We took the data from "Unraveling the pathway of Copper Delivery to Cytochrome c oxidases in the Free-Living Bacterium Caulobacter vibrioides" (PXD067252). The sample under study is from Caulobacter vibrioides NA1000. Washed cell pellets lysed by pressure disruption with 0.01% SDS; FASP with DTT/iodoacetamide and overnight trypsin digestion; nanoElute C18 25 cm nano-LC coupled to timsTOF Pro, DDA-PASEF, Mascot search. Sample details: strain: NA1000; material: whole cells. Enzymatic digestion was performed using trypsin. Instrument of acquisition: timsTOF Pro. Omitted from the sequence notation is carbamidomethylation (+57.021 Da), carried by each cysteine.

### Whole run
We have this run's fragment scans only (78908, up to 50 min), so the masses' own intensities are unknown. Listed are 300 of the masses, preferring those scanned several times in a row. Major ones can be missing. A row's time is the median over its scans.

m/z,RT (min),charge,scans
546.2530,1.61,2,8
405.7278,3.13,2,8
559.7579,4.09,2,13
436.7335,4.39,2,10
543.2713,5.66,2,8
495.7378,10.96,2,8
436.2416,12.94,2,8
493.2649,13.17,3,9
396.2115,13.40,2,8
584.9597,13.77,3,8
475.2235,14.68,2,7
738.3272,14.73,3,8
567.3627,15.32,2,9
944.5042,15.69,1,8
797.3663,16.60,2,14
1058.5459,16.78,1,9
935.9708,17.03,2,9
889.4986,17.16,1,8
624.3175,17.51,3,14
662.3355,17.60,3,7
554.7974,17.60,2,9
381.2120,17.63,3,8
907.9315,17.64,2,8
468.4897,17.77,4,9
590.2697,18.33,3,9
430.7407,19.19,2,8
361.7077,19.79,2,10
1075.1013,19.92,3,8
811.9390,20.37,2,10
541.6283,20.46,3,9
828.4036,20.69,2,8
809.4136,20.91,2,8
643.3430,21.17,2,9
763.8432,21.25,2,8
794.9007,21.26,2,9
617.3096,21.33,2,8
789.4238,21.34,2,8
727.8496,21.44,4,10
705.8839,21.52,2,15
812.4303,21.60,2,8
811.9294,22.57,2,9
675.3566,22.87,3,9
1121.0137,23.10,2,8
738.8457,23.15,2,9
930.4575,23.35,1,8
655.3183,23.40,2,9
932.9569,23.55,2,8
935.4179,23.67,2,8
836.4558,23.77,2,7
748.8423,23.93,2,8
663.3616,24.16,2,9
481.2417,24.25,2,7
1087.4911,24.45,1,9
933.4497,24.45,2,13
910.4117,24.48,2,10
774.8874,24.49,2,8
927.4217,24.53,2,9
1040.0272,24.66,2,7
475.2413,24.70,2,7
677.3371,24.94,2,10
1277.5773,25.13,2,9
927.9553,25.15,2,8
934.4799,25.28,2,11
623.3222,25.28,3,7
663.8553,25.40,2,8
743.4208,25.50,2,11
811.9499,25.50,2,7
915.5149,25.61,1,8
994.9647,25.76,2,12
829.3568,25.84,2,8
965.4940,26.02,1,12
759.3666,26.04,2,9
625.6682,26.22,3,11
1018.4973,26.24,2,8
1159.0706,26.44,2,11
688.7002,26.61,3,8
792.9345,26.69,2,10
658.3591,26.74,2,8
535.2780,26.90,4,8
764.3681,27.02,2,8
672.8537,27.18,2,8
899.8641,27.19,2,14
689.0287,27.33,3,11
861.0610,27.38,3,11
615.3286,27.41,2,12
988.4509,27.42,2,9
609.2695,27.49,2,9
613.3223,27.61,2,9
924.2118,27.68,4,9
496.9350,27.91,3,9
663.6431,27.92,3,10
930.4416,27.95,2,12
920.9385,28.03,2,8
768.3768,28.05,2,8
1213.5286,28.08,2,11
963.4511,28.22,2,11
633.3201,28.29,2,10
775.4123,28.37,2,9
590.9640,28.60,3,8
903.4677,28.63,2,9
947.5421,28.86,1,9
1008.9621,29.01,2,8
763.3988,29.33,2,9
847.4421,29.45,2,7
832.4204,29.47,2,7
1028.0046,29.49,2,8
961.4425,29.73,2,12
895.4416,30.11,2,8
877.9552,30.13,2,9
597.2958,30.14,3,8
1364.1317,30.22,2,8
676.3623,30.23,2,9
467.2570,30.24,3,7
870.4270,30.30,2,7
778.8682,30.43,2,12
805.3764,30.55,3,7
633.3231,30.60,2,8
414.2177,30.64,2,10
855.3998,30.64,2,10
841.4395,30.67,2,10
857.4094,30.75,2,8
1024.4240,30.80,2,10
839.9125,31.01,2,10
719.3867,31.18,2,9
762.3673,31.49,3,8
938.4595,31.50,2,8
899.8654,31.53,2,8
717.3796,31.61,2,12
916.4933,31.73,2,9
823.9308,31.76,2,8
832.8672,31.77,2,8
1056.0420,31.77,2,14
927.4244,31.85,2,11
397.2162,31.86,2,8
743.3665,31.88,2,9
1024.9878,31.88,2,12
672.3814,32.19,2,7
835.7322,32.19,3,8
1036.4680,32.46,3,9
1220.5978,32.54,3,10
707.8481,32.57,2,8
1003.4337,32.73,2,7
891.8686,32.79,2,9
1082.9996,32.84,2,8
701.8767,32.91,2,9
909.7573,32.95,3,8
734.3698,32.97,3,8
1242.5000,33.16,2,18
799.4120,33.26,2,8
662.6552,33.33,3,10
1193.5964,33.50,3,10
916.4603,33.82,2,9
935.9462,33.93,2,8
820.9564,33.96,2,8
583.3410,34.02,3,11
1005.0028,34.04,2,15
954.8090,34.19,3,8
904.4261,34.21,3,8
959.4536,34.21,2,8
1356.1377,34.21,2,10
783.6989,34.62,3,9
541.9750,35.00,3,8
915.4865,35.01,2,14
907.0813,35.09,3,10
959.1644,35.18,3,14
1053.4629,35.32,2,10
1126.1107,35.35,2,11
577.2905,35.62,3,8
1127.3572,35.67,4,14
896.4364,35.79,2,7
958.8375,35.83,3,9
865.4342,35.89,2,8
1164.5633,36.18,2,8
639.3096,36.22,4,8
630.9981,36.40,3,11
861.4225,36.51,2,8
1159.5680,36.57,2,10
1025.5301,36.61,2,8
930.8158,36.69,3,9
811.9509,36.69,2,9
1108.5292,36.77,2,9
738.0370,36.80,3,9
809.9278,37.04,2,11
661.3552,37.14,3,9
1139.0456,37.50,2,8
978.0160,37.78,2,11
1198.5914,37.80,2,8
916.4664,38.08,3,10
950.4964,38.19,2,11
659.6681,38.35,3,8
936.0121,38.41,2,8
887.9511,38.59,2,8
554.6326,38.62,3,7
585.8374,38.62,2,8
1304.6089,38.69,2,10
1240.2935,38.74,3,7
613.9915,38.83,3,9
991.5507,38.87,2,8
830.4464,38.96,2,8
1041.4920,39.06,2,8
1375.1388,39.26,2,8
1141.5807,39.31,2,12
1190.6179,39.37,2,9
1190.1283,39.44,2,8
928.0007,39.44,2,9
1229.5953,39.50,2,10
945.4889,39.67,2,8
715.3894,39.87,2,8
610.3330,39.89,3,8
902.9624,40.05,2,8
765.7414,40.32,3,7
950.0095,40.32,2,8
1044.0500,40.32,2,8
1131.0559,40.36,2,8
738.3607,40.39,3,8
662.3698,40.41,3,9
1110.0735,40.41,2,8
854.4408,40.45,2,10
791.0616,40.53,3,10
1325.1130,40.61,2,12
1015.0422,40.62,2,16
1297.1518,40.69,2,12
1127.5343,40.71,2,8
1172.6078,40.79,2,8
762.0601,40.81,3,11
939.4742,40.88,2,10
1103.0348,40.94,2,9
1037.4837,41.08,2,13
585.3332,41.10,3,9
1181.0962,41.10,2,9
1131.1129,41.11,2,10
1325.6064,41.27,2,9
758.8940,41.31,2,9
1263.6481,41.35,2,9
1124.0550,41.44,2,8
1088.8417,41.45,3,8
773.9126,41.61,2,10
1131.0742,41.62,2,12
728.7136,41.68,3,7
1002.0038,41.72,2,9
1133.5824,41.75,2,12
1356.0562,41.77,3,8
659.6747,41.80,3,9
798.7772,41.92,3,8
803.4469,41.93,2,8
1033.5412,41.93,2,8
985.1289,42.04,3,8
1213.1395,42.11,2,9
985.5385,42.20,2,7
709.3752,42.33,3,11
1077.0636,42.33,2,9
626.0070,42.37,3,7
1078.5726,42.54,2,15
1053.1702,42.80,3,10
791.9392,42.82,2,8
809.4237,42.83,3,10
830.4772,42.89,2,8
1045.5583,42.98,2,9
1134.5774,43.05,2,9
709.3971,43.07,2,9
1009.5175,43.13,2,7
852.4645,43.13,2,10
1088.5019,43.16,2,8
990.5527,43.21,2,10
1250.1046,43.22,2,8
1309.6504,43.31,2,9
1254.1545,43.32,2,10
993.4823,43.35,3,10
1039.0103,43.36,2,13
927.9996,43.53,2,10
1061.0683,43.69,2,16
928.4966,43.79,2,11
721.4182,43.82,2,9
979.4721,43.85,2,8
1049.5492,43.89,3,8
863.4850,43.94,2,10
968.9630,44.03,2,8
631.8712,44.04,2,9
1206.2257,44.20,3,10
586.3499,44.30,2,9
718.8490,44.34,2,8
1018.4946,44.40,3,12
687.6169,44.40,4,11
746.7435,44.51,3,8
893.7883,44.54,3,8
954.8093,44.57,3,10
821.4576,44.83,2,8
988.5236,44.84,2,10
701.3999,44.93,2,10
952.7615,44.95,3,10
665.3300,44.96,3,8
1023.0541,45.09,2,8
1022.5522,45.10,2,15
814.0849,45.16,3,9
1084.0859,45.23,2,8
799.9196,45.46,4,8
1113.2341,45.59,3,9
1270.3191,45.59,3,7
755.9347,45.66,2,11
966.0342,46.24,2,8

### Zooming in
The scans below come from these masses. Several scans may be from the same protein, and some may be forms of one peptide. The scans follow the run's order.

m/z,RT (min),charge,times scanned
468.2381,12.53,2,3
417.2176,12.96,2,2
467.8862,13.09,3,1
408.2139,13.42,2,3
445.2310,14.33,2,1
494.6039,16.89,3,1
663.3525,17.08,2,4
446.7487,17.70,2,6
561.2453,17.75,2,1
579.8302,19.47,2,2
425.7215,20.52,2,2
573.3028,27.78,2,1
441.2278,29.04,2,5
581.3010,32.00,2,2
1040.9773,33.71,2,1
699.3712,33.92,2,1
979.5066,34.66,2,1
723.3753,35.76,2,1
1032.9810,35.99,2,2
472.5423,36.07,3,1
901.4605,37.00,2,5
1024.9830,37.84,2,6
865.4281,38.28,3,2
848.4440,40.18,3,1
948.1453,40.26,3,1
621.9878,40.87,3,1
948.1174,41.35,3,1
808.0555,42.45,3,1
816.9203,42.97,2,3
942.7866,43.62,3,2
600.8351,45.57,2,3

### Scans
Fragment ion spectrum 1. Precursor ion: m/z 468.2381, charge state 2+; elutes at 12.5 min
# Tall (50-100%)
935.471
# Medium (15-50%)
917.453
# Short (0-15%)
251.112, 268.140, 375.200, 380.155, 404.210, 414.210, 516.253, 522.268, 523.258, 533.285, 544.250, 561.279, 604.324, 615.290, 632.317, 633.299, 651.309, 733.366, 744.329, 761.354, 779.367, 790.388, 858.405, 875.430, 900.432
What it could be:
1. QREFAER - 0.99
Matched peaks: 375.200 y3 | 522.268 y4 | 651.309 y5 | 404.210 y6²⁺ | 414.210 b3 | 561.279 b4 | 632.317 b5 | 761.354 b6 | 633.299 y5-H2O | 790.388 y6-NH3 | 268.140 b2-NH3 | 544.250 b4-NH3 | 615.290 b5-NH3 | 744.329 b6-NH3 | 533.285 a4 | 604.324 a5 | 733.366 a6 | 935.471 parent

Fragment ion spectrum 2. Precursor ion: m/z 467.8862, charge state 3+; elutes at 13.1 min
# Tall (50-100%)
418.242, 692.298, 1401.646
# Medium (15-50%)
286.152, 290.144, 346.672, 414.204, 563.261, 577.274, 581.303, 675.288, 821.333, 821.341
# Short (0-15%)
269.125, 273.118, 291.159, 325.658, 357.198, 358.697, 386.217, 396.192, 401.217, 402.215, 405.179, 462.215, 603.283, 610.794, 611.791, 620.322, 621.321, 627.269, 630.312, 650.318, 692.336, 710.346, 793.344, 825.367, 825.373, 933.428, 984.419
What it could be:
1. ERQYDEYKDR - 0.99
Matched peaks: 290.144 y2 | 418.242 y3 | 581.303 y4 | 291.159 y4²⁺ | 710.346 y5 | 825.373 y6 | 286.152 b2 | 414.204 b3 | 577.274 b4 | 692.298 b5 | 821.341 b6 | 984.419 b7 | 273.118 y2-NH3 | 401.217 y3-NH3 | 692.336 y5-H2O | 346.672 y5-H2O²⁺ | 269.125 b2-NH3 | 396.192 b3-H2O | 386.217 a3 | 793.344 a6 | 462.215 parent-NH3³⁺ | 1401.646 parent

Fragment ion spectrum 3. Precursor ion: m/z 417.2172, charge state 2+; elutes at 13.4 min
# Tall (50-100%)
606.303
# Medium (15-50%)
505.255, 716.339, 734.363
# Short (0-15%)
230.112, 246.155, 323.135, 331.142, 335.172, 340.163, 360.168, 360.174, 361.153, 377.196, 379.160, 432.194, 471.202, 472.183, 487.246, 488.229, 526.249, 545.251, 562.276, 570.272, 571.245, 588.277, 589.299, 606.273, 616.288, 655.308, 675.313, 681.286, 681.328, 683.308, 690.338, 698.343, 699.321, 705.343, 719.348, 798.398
What it could be:
1. VQTQMAR - 0.99
Matched peaks: 246.155 y2 | 377.196 y3 | 505.255 y4 | 606.303 y5 | 734.363 y6 | 588.277 b5 | 360.168 y3-NH3 | 487.246 y4-H2O | 488.229 y4-NH3 | 570.272 b5-H2O | 230.112 int QT | 331.142 int QMA | 361.153 int TQM | 432.194 int TQMA

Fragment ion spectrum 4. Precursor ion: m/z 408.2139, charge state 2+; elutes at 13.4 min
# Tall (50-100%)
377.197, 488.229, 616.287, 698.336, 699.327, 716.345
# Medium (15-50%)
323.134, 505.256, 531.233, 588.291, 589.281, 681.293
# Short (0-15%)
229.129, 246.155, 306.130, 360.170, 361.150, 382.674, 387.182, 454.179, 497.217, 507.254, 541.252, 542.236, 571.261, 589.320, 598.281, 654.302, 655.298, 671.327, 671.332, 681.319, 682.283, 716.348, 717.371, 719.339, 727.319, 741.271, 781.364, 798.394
Relative to scan 3, the neutral mass is about 18.01 Da lighter. The peaks in common include that scan's y2, y3 and y4. Shifted by that mass: scan 3's y5 to 588.291, y6 to 716.348.
What it could be:
1. VQT[Dehydrated]QMAR - 0.90
Matched peaks: 246.155 y2 | 377.197 y3 | 505.256 y4 | 588.291 y5 | 716.348 y6 | 229.129 y2-NH3 | 360.170 y3-NH3 | 488.229 y4-NH3 | 571.261 y5-NH3 | 698.336 y6-H2O | 699.327 y6-NH3

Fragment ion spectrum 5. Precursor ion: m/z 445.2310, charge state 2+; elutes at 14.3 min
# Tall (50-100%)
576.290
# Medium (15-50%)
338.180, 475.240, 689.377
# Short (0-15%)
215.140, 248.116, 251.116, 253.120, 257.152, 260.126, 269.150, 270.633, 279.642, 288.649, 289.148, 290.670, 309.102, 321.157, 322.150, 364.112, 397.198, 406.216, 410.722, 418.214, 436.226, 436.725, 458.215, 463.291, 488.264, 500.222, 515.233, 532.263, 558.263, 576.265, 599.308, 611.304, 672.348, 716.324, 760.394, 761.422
What it could be:
1. EAITHYR - 0.98
Matched peaks: 338.180 y2 | 475.240 y3 | 576.290 y4 | 288.649 y4²⁺ | 689.377 y5 | 321.157 y2-NH3 | 458.215 y3-NH3 | 279.642 y4-H2O²⁺ | 672.348 y5-NH3 | 436.226 parent-H2O²⁺ | 436.725 parent-NH3²⁺ | 215.140 int IT

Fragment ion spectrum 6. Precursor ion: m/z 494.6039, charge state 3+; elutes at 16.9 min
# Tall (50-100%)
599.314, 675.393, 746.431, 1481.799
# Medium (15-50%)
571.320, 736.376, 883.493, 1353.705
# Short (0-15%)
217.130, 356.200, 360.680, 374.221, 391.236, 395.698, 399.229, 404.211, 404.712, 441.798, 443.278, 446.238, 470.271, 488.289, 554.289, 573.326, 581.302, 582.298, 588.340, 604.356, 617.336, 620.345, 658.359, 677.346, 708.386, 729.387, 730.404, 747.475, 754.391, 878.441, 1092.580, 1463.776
What it could be:
1. RIEAEHAAGRPFK - 0.99
Matched peaks: 391.236 y3 | 604.356 y5 | 675.393 y6 | 746.431 y7 | 883.493 y8 | 399.229 b3 | 470.271 b4 | 599.314 b5 | 736.376 b6 | 404.211 b7²⁺ | 878.441 b8 | 658.359 y6-NH3 | 581.302 b5-H2O | 582.298 b5-NH3 | 395.698 b7-NH3²⁺ | 571.320 a5 | 1481.799 parent

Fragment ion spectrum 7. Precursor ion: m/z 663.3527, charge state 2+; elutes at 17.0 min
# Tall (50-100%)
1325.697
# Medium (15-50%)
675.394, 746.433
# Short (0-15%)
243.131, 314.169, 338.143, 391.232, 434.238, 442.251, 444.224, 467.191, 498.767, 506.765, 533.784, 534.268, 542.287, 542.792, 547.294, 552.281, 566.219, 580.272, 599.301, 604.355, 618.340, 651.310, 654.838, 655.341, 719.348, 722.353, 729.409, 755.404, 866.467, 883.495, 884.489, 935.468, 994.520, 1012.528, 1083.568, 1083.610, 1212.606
Relative to scan 6, the neutral mass is about 156.10 Da lighter. Shared peaks include scan 6's y3, y5, y6, y7 and y8. Moved by the same mass: that scan's b3 to 243.131 (b2 here), b4 to 314.169 (b3 here), b6 to 580.272 (b5 here), b8 to 722.353 (b7 here).
What it could be:
1. IEAEHAAGRPFK - 0.99
Matched peaks: 391.232 y3 | 604.355 y5 | 675.394 y6 | 746.433 y7 | 883.495 y8 | 442.251 y8²⁺ | 1012.528 y9 | 506.765 y9²⁺ | 1083.568 y10 | 542.287 y10²⁺ | 1212.606 y11 | 243.131 b2 | 314.169 b3 | 580.272 b5 | 651.310 b6 | 722.353 b7 | 935.468 b9 | 729.409 y7-NH3 | 866.467 y8-NH3 | 994.520 y9-H2O | 533.784 y10-NH3²⁺ | 552.281 a5 | 654.838 parent-NH3²⁺ | 1325.697 parent | 338.143 int AEH | 467.191 int EAEH | 542.792 y10²⁺ isotope | 655.341 parent-NH3²⁺ isotope

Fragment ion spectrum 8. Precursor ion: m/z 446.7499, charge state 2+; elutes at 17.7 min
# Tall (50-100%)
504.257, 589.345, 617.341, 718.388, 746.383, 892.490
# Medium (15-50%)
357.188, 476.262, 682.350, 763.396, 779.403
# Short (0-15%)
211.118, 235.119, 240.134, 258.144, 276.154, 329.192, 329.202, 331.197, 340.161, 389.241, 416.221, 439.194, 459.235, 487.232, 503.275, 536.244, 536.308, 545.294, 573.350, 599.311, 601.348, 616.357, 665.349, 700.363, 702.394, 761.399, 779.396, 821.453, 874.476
What it could be:
1. AREFLEK - 0.99
Matched peaks: 276.154 y2 | 389.241 y3 | 536.308 y4 | 665.349 y5 | 821.453 y6 | 357.188 b3 | 504.257 b4 | 617.341 b5 | 746.383 b6 | 258.144 y2-H2O | 211.118 b2-NH3 | 340.161 b3-NH3 | 487.232 b4-NH3 | 329.192 a3 | 476.262 a4 | 589.345 a5 | 718.388 a6 | 892.490 parent
Another precursor seems to contribute: IPHVDSPK (2+, m/z 446.75): 331.197 y3 | 545.294 y5 | 682.350 y6 | 779.403 y7

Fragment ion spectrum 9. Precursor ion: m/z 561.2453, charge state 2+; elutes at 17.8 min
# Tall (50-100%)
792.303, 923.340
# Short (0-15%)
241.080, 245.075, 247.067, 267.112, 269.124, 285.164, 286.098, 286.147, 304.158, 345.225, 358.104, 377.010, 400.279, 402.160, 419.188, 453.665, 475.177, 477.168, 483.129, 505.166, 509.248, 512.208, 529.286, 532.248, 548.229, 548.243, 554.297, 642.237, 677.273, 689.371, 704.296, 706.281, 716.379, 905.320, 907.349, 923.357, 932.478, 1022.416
What it could be:
1. VVMDEEDER - 0.99
Matched peaks: 304.158 y2 | 419.188 y3 | 548.229 y4 | 677.273 y5 | 792.303 y6 | 923.340 y7 | 1022.416 y8 | 286.147 y2-H2O | 402.160 y3-NH3 | 905.320 y7-H2O | 453.665 y7-NH3²⁺ | 245.075 int DE

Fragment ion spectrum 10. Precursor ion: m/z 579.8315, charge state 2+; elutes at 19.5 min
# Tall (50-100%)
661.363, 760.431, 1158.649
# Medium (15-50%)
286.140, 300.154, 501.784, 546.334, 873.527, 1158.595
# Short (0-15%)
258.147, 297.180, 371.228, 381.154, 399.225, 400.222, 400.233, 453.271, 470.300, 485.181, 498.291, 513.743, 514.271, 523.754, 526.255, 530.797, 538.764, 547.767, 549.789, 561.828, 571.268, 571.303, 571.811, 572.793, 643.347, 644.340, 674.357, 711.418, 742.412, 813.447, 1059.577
What it could be:
1. VGEIVN[Deamidated]GSVKR - 0.99
Matched peaks: 546.334 y5 | 661.363 y6 | 760.431 y7 | 873.527 y8 | 501.784 y9²⁺ | 1059.577 y10 | 286.140 b3 | 399.225 b4 | 498.291 b5 | 643.347 y6-H2O | 644.340 y6-NH3 | 742.412 y7-H2O | 258.147 a3 | 371.228 a4 | 470.300 a5 | 1158.649 parent | 300.154 int GEI

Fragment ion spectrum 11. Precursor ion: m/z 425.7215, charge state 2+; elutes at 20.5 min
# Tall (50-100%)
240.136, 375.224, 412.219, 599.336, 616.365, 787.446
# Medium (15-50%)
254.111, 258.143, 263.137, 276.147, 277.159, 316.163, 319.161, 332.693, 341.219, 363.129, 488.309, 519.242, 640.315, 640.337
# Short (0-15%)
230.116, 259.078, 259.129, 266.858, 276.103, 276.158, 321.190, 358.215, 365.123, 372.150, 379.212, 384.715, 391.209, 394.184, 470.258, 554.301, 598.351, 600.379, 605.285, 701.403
What it could be:
1. SM[Oxidation]QIVEK - 0.99
Matched peaks: 276.158 y2 | 375.224 y3 | 488.309 y4 | 616.365 y5 | 363.129 b3 | 258.143 y2-H2O | 259.129 y2-NH3 | 598.351 y5-H2O | 599.336 y5-NH3 | 412.219 b4-CH4SO | 341.219 int QIV | 470.258 int QIVE

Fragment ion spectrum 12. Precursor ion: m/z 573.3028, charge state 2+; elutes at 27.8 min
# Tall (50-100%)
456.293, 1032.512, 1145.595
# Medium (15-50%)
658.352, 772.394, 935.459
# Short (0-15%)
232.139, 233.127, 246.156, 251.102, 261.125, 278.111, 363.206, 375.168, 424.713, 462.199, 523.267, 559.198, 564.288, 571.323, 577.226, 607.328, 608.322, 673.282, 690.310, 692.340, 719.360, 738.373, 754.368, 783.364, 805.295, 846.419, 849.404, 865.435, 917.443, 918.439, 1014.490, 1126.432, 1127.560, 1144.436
What it could be:
1. LPYNSDPIAR - 0.99
Matched peaks: 246.156 y2 | 456.293 y4 | 571.323 y5 | 658.352 y6 | 772.394 y7 | 935.459 y8 | 1032.512 y9 | 690.310 b6 | 917.443 y8-H2O | 918.439 y8-NH3 | 673.282 b6-NH3 | 1145.595 parent | 233.127 int PY-CO | 261.125 int PY | 375.168 int PYN | 462.199 int PYNS | 577.226 int PYNSD

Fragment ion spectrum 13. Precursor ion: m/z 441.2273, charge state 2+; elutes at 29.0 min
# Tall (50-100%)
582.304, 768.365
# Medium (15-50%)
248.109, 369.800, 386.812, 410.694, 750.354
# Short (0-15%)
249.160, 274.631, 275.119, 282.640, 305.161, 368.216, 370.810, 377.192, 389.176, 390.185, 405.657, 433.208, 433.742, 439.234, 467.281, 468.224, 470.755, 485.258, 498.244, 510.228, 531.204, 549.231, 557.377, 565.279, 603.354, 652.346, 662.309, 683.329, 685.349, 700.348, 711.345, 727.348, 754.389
What it could be:
1. IGEPYFR - 0.99
Matched peaks: 485.258 y3 | 582.304 y4 | 711.345 y5 | 768.365 y6 | 305.161 y2-NH3 | 468.224 y3-NH3 | 565.279 y4-NH3 | 750.354 y6-H2O

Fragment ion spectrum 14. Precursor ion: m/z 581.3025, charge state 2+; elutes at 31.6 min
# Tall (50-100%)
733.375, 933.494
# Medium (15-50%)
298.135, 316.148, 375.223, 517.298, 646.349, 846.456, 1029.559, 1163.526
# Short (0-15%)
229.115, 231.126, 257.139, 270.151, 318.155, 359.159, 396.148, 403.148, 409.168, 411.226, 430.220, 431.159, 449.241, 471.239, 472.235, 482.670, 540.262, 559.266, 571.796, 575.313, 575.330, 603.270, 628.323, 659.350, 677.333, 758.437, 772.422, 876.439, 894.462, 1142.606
What it could be:
1. DLSLSEAAVEK - 0.99
Matched peaks: 375.223 y3 | 517.298 y5 | 646.349 y6 | 733.375 y7 | 846.456 y8 | 933.494 y9 | 229.115 b2 | 316.148 b3 | 628.323 y6-H2O | 1029.559 y10-NH3 | 298.135 b3-H2O | 411.226 b4-H2O

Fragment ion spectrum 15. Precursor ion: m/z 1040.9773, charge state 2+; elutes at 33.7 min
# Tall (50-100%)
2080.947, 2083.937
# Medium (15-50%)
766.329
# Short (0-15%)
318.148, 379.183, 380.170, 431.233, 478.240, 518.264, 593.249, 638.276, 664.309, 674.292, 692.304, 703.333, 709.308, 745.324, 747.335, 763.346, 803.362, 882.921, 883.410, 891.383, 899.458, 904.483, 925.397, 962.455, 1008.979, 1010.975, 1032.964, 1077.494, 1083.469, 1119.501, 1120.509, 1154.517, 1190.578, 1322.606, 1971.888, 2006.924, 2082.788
What it could be:
1. M[Oxidation]AVISNDGSIDPVGACVGM[Oxidation]R - 0.99
Matched peaks: 379.183 y3 | 478.240 y4 | 638.276 y5 | 709.308 y6 | 766.329 y7 | 962.455 y9 | 1077.494 y10 | 1190.578 y11 | 318.148 b3 | 431.233 b4 | 518.264 b5 | 747.335 b7 | 891.383 b9 | 1119.501 b11 | 1008.979 parent-CH4SO²⁺ | 2080.947 parent

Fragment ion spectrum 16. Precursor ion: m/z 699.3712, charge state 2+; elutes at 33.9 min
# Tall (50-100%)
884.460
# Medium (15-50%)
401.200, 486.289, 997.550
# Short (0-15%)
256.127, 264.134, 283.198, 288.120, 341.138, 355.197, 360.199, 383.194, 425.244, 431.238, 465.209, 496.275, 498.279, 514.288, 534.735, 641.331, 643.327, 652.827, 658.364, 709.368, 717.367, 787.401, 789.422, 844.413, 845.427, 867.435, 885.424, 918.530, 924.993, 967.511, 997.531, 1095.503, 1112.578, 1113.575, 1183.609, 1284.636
What it could be:
1. LTADLPENLAGQR - 0.99
Matched peaks: 360.199 y3 | 431.238 y4 | 658.364 y6 | 787.401 y7 | 884.460 y8 | 997.550 y9 | 1112.578 y10 | 1183.609 y11 | 401.200 b4 | 514.288 b5 | 967.511 b9 | 641.331 y6-NH3 | 867.435 y8-NH3 | 383.194 b4-H2O | 496.275 b5-H2O | 486.289 a5 | 288.120 int TAD | 1113.575 y10 isotope

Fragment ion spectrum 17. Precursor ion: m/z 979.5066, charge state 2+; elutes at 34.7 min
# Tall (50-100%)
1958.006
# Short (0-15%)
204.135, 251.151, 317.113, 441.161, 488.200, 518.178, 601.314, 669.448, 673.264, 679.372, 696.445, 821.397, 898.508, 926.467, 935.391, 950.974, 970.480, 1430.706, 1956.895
What it could be:
1. RVIEVVSDDAELEGEIGK - 0.60
2. other - 0.40
Matched peaks: 204.135 y2 | 696.445 b6 | 898.508 b8 | 821.397 b15²⁺ | 1958.006 parent

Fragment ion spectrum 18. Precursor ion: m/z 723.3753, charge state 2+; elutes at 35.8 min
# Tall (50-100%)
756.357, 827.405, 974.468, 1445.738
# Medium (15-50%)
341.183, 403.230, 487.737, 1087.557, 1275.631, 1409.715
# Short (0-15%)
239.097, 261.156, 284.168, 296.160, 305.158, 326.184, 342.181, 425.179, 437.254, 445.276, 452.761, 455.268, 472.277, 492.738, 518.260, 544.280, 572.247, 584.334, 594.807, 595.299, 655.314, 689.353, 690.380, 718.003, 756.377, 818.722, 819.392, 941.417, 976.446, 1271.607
What it could be:
1. GLSTLFATHDIDR - 0.99
Matched peaks: 403.230 y3 | 518.260 y4 | 655.314 y5 | 756.357 y6 | 827.405 y7 | 974.468 y8 | 487.737 y8²⁺ | 1087.557 y9 | 544.280 y9²⁺ | 594.807 y10²⁺ | 1275.631 y11 | 472.277 b5 | 690.380 b7 | 1271.607 b12 | 341.183 b4-H2O | 1445.738 parent | 425.179 int ATHD

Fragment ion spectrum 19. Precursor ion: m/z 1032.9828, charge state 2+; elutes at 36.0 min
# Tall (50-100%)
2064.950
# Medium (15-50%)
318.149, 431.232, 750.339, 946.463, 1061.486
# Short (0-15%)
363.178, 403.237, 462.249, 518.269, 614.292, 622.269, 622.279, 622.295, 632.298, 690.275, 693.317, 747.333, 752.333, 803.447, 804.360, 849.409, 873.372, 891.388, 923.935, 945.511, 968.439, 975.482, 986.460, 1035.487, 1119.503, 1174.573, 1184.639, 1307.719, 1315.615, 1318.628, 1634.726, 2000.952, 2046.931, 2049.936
Relative to scan 15, the neutral mass is about 15.99 Da lighter. Recurring here: scan 15's b3, b4, b5, b7, b9 and b11. Shifted by that mass: scan 15's y4 to 462.249, y5 to 622.279, y6 to 693.317, y7 to 750.339, y9 to 946.463.
What it could be:
1. M[Oxidation]AVISNDGSIDPVGACVGMR - 0.99
Matched peaks: 363.178 y3 | 462.249 y4 | 622.279 y5 | 693.317 y6 | 750.339 y7 | 849.409 y8 | 946.463 y9 | 1061.486 y10 | 1174.573 y11 | 1318.628 y13 | 1634.726 y16 | 923.935 y18²⁺ | 318.149 b3 | 431.232 b4 | 518.269 b5 | 632.298 b6 | 747.333 b7 | 804.360 b8 | 891.388 b9 | 1119.503 b11 | 1315.615 b13 | 622.295 y12-H2O²⁺ | 614.292 b6-H2O | 873.372 b9-H2O | 986.460 b10-H2O | 403.237 a4 | 2064.950 parent

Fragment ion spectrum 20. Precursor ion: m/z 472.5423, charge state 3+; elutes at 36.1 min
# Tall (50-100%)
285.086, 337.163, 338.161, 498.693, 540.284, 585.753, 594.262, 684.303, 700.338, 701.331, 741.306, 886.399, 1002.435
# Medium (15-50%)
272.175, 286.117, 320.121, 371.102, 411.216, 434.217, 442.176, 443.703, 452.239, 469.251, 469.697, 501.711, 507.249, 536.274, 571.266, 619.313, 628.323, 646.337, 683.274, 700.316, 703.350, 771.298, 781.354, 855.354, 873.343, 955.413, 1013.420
What it could be:
1. DLWDWCAQHGK - 0.99
Matched peaks: 469.251 y4 | 540.284 y5 | 700.316 y6 | 886.399 y7 | 443.703 y7²⁺ | 594.262 y9²⁺ | 337.163 int AQH

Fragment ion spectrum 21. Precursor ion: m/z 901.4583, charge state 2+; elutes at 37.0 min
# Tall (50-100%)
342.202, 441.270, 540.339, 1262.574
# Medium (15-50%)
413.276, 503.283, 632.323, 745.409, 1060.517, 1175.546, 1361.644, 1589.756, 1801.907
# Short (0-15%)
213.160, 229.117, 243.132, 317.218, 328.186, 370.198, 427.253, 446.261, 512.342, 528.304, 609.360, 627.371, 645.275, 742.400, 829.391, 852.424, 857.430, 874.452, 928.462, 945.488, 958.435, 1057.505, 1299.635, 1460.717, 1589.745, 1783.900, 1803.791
What it could be:
1. VIEVVSDDAELEGEIGK - 0.99
Matched peaks: 317.218 y3 | 446.261 y4 | 503.283 y5 | 632.323 y6 | 745.409 y7 | 874.452 y8 | 945.488 y9 | 1060.517 y10 | 1175.546 y11 | 1262.574 y12 | 1361.644 y13 | 1460.717 y14 | 1589.756 y15 | 213.160 b2 | 342.202 b3 | 441.270 b4 | 540.339 b5 | 627.371 b6 | 742.400 b7 | 857.430 b8 | 928.462 b9 | 1057.505 b10 | 1299.635 b12 | 609.360 b6-H2O | 413.276 a4 | 512.342 a5 | 1801.907 parent | 229.117 int EV | 243.132 int IE | 328.186 int EVV

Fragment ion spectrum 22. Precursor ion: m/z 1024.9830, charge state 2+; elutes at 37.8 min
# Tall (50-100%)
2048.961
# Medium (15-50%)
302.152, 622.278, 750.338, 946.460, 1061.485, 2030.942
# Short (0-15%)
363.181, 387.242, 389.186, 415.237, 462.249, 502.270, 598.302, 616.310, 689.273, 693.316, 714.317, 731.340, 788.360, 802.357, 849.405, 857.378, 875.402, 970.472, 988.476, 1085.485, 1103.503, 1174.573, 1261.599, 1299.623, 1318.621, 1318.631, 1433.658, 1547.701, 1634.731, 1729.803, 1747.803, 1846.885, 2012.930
Relative to scan 19, this peptide measures about 16.00 Da lighter. Recurring here: scan 19's y6, y7, y8, y9, y10, y11, y13 and y16. Shifted by that mass: that scan's b3 to 302.152, b4 to 415.237, b5 to 502.270, b6 to 616.310, b7 to 731.340.
What it could be:
1. MAVISNDGSIDPVGACVGMR - 0.99
Matched peaks: 363.181 y3 | 462.249 y4 | 622.278 y5 | 693.316 y6 | 750.338 y7 | 849.405 y8 | 946.460 y9 | 1061.485 y10 | 1174.573 y11 | 1261.599 y12 | 1318.621 y13 | 1433.658 y14 | 1547.701 y15 | 1634.731 y16 | 1747.803 y17 | 1846.885 y18 | 302.152 b3 | 415.237 b4 | 502.270 b5 | 616.310 b6 | 731.340 b7 | 788.360 b8 | 875.402 b9 | 988.476 b10 | 1103.503 b11 | 1299.623 b13 | 1729.803 y17-H2O | 598.302 b6-H2O | 714.317 b7-NH3 | 857.378 b9-H2O | 970.472 b10-H2O | 1085.485 b11-H2O | 387.242 a4 | 2048.961 parent

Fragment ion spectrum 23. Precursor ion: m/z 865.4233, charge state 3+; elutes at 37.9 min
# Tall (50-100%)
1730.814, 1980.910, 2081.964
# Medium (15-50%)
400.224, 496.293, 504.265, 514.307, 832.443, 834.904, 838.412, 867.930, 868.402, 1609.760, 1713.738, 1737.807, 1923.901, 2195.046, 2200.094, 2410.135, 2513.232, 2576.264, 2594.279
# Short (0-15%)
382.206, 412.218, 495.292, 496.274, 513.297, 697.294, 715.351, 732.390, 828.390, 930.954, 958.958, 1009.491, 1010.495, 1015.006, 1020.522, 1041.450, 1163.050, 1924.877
What it could be:
1. LASQLTGWQIDIM[Oxidation]TESQESERR - 0.90
Matched peaks: 1609.760 y13 | 1737.807 y14 | 1923.901 y15 | 1980.910 y16 | 2081.964 y17 | 2195.046 y18 | 2410.135 y20 | 400.224 b4 | 513.297 b5 | 382.206 b4-H2O | 495.292 b5-H2O | 496.274 b5-NH3

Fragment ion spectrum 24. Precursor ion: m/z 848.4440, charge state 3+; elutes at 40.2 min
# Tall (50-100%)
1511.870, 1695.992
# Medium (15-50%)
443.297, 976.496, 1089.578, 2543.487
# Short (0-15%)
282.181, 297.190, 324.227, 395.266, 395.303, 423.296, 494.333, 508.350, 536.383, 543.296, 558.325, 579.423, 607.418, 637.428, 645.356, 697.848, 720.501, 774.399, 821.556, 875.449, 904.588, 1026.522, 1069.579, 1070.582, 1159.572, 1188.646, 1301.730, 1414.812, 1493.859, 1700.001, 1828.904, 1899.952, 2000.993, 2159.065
What it could be:
1. LLSASATAFSLSPEAAHTLNADLDK - 0.90
Matched peaks: 1026.522 y9 | 697.848 y13²⁺ | 1828.904 y17 | 1899.952 y18 | 2000.993 y19 | 2159.065 y21
Another precursor seems to contribute: AIPILVLTTESDPAKK (2+, m/z 848.50): 282.181 b3 | 395.266 b4 | 443.297 y4 | 508.350 b5 | 558.325 y5 | 607.418 b6 | 645.356 y6 | 720.501 b7 | 774.399 y7 | 821.556 b8 | 875.449 y8 | 976.496 y9 | 1089.578 y10 | 1188.646 y11 | 1301.730 y12 | 1414.812 y13 | 1511.870 y14

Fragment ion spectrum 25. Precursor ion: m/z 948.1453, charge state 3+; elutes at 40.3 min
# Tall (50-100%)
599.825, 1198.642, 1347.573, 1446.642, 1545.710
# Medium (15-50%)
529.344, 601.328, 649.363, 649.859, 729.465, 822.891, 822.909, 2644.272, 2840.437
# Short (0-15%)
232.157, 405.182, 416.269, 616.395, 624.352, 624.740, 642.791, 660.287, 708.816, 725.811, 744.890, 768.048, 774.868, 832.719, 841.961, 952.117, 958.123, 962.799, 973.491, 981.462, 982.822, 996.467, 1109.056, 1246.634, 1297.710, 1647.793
What it could be:
1. VVM[Oxidation]DEEDERVEVVVPDEQLSLAIGR - 0.90
Matched peaks: 529.344 y5 | 729.465 y7 | 1198.642 y11 | 599.825 y11²⁺ | 1297.710 y12 | 649.363 y12²⁺ | 2644.272 y23 | 1347.573 b11 | 1446.642 b12 | 1545.710 b13 | 822.891 b14²⁺ | 649.859 y12²⁺ isotope

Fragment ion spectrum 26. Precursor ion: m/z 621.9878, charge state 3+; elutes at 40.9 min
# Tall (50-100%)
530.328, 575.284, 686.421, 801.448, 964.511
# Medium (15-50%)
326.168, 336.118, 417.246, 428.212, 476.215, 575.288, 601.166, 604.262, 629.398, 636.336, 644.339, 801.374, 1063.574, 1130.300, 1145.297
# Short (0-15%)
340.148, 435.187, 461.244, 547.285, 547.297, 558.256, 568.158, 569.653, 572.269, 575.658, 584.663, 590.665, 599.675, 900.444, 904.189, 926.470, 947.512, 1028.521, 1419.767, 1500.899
What it could be:
1. FAQEVPEVYDGVIEIR - 0.99
Matched peaks: 417.246 y3 | 530.328 y4 | 629.398 y5 | 686.421 y6 | 801.448 y7 | 964.511 y8 | 1063.574 y9 | 476.215 b4 | 575.284 b5 | 801.374 b7 | 900.444 b8 | 636.336 y11-H2O²⁺ | 558.256 b5-NH3 | 547.285 a5 | 336.118 int YDG | 428.212 int AQEV | 435.187 int VYDG | 604.262 int PEVYD

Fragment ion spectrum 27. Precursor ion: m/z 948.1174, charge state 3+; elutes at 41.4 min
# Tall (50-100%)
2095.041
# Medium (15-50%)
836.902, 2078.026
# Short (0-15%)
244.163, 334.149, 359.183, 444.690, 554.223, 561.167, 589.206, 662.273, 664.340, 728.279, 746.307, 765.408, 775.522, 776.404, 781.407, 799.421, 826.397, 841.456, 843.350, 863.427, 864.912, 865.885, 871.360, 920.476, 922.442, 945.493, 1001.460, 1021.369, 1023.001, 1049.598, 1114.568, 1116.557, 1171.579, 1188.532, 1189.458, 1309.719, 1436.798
What it could be:
1. VM[Oxidation]SPEDAAALIGPGETVGMSGFTGSGYPK - 0.90
Matched peaks: 244.163 y2 | 1188.532 y12 | 864.912 y18²⁺ | 334.149 b3 | 746.307 b7 | 1001.460 b10 | 1114.568 b11 | 1171.579 b12 | 728.279 b7-H2O

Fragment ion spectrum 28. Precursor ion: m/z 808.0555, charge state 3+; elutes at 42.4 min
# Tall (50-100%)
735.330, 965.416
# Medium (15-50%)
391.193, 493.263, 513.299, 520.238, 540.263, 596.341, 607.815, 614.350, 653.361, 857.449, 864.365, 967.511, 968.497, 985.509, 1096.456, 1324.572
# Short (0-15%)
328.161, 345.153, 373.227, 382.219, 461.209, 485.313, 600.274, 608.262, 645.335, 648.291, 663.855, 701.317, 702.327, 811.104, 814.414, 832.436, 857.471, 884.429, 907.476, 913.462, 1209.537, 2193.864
What it could be:
1. LASQLTGWQIDIMTESQESER - 0.99
Matched peaks: 391.193 y3 | 520.238 y4 | 648.291 y5 | 735.330 y6 | 864.365 y7 | 965.416 y8 | 1096.456 y9 | 1209.537 y10 | 1324.572 y11 | 513.299 b5 | 614.350 b6 | 857.449 b8 | 985.509 b9 | 596.341 b6-H2O | 653.361 b7-H2O | 967.511 b9-H2O | 345.153 int TGW | 461.209 int DIMT

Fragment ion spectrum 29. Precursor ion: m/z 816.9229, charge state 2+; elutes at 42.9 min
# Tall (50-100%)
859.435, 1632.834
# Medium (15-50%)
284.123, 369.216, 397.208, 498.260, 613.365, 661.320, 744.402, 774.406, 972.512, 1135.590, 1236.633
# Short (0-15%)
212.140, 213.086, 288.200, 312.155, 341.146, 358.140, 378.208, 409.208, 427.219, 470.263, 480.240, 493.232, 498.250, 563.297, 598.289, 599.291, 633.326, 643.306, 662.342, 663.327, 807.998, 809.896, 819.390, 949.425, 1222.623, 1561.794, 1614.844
What it could be:
1. APDITYIDMPEVLR - 0.99
Matched peaks: 288.200 y2 | 613.365 y5 | 744.402 y6 | 859.435 y7 | 972.512 y8 | 1135.590 y9 | 1236.633 y10 | 1561.794 y13 | 284.123 b3 | 397.208 b4 | 498.260 b5 | 661.320 b6 | 774.406 b7 | 480.240 b5-H2O | 643.306 b6-H2O | 369.216 a4 | 470.263 a5 | 633.326 a6 | 1632.834 parent | 213.086 int PD | 427.219 int PDIT | 493.232 int DITY

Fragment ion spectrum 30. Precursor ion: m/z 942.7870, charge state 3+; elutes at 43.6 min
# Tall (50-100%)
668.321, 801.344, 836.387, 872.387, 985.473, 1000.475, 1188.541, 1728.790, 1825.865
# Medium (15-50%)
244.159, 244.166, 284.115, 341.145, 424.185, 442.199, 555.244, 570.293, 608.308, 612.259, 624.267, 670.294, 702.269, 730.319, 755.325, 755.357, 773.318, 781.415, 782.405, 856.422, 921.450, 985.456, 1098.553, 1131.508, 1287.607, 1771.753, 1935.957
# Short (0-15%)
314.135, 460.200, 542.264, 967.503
Relative to scan 27, this peptide measures about 15.99 Da lighter. Recurring here: that scan's y2 and y12. Shifted by that mass: scan 27's b7 to 730.319, b10 to 985.473, b11 to 1098.553.
What it could be:
1. VMSPEDAAALIGPGETVGMSGFTGSGYPK - 0.90
Matched peaks: 244.166 y2 | 608.308 y6 | 856.422 y8 | 1000.475 y10 | 1131.508 y11 | 1188.541 y12 | 1287.607 y13 | 836.387 y17²⁺ | 1728.790 y18 | 921.450 y19²⁺ | 730.319 b7 | 801.344 b8 | 872.387 b9 | 985.473 b10 | 1098.553 b11 | 314.135 int SPE | 341.145 int GPGE | 555.244 int PEDAAA

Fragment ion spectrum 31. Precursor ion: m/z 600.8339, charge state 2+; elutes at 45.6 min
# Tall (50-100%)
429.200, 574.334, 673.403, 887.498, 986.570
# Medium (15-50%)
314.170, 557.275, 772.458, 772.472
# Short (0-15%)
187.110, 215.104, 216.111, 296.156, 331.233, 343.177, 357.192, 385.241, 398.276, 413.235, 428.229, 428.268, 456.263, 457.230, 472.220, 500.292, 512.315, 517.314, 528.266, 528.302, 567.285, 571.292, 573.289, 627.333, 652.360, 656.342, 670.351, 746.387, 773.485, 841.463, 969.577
What it could be:
1. DVVDVVGWLAK - 0.99
Matched peaks: 331.233 y3 | 517.314 y4 | 574.334 y5 | 673.403 y6 | 772.472 y7 | 887.498 y8 | 986.570 y9 | 215.104 b2 | 314.170 b3 | 429.200 b4 | 528.266 b5 | 627.333 b6 | 500.292 y4-NH3 | 296.156 b3-H2O | 187.110 a2 | 343.177 int VGW | 357.192 int GWL | 428.229 int GWLA | 456.263 int VGWL

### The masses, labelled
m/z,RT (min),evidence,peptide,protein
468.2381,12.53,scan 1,QREFAER,nusA
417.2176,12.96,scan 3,VQTQMAR,nusA
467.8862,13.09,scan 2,ERQYDEYKDR,nusA
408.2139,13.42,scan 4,VQT[Dehydrated]QMAR,nusA
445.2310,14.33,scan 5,EAITHYR,Pseudouridine synthase (A0A0H3C4T0)
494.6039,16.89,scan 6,RIEAEHAAGRPFK,Succinyl-CoA:coenzyme A transferase (A0A0H3CG62)
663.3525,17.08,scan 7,IEAEHAAGRPFK,Succinyl-CoA:coenzyme A transferase (A0A0H3CG62)
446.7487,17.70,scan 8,AREFLEK,nusA
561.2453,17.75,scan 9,VVMDEEDER,nusA
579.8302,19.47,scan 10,VGEIVN[Deamidated]GSVKR,nusA
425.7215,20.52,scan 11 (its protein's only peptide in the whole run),SM[Oxidation]QIVEK,tig (rests on one peptide)
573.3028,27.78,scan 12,LPYNSDPIAR,Succinyl-CoA:coenzyme A transferase (A0A0H3CG62)
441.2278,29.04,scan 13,IGEPYFR,Succinyl-CoA:coenzyme A transferase (A0A0H3CG62)
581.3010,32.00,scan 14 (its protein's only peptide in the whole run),DLSLSEAAVEK,RNA polymerase ECF-type sigma factor (A0A0H3C5W0) (rests on one peptide)
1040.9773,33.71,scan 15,M[Oxidation]AVISNDGSIDPVGACVGM[Oxidation]R,nusA
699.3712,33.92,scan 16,LTADLPENLAGQR,Pseudouridine synthase (A0A0H3C4T0)
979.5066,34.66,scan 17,RVIEVVSDDAELEGEIGK (uncertain),"nusA, if the peptide is right"
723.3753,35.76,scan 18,GLSTLFATHDIDR,Pseudouridine synthase (A0A0H3C4T0)
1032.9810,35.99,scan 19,M[Oxidation]AVISNDGSIDPVGACVGMR,nusA
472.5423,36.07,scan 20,DLWDWCAQHGK,hldD
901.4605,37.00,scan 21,VIEVVSDDAELEGEIGK,nusA
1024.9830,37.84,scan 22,MAVISNDGSIDPVGACVGMR,nusA
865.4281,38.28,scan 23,LASQLTGWQIDIM[Oxidation]TESQESERR,nusA
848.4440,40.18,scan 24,LLSASATAFSLSPEAAHTLNADLDK,Succinyl-CoA:coenzyme A transferase (A0A0H3CG62)
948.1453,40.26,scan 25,VVM[Oxidation]DEEDERVEVVVPDEQLSLAIGR,nusA
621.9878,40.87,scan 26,FAQEVPEVYDGVIEIR,nusA
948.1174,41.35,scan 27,VM[Oxidation]SPEDAAALIGPGETVGMSGFTGSGYPK,Succinyl-CoA:coenzyme A transferase (A0A0H3CG62)
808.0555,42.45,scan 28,LASQLTGWQIDIMTESQESER,nusA
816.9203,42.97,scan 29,APDITYIDMPEVLR,hldD
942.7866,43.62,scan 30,VMSPEDAAALIGPGETVGMSGFTGSGYPK,Succinyl-CoA:coenzyme A transferase (A0A0H3CG62)
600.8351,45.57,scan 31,DVVDVVGWLAK,hldD

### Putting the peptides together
- Scans 1, 2, 3, 4, 8, 9, 10, 15, 19, 21, 22, 23, 25, 26 and 28: 12 peptides of Transcription termination/antitermination protein NusA (nusA, A0A0H3C3M7). These scans cover residues 68-84, 115-121, 134-154, 218-233, 245-264, 305-329, 336-364 and 419-425 of its 548 residues. Scan 17 may belong here too.
- Scans 5, 16 and 18: 3 peptides of Pseudouridine synthase (CCNA_00485, A0A0H3C4T0). These scans cover residues 27-39, 180-192 and 232-238 of its 342 residues.
- Scans 6, 7, 12, 13, 24, 27 and 30: 6 peptides of Succinyl-CoA:coenzyme A transferase (CCNA_03840, A0A0H3CG62). These scans cover residues 25-53, 62-74, 101-110, 215-221 and 319-343 of its 514 residues.
- Scans 20, 29 and 31: 3 peptides of ADP-L-glycero-D-manno-heptose-6-epimerase (hldD, A0A0H3C831). These scans cover residues 103-113, 233-243 and 275-288 of its 333 residues.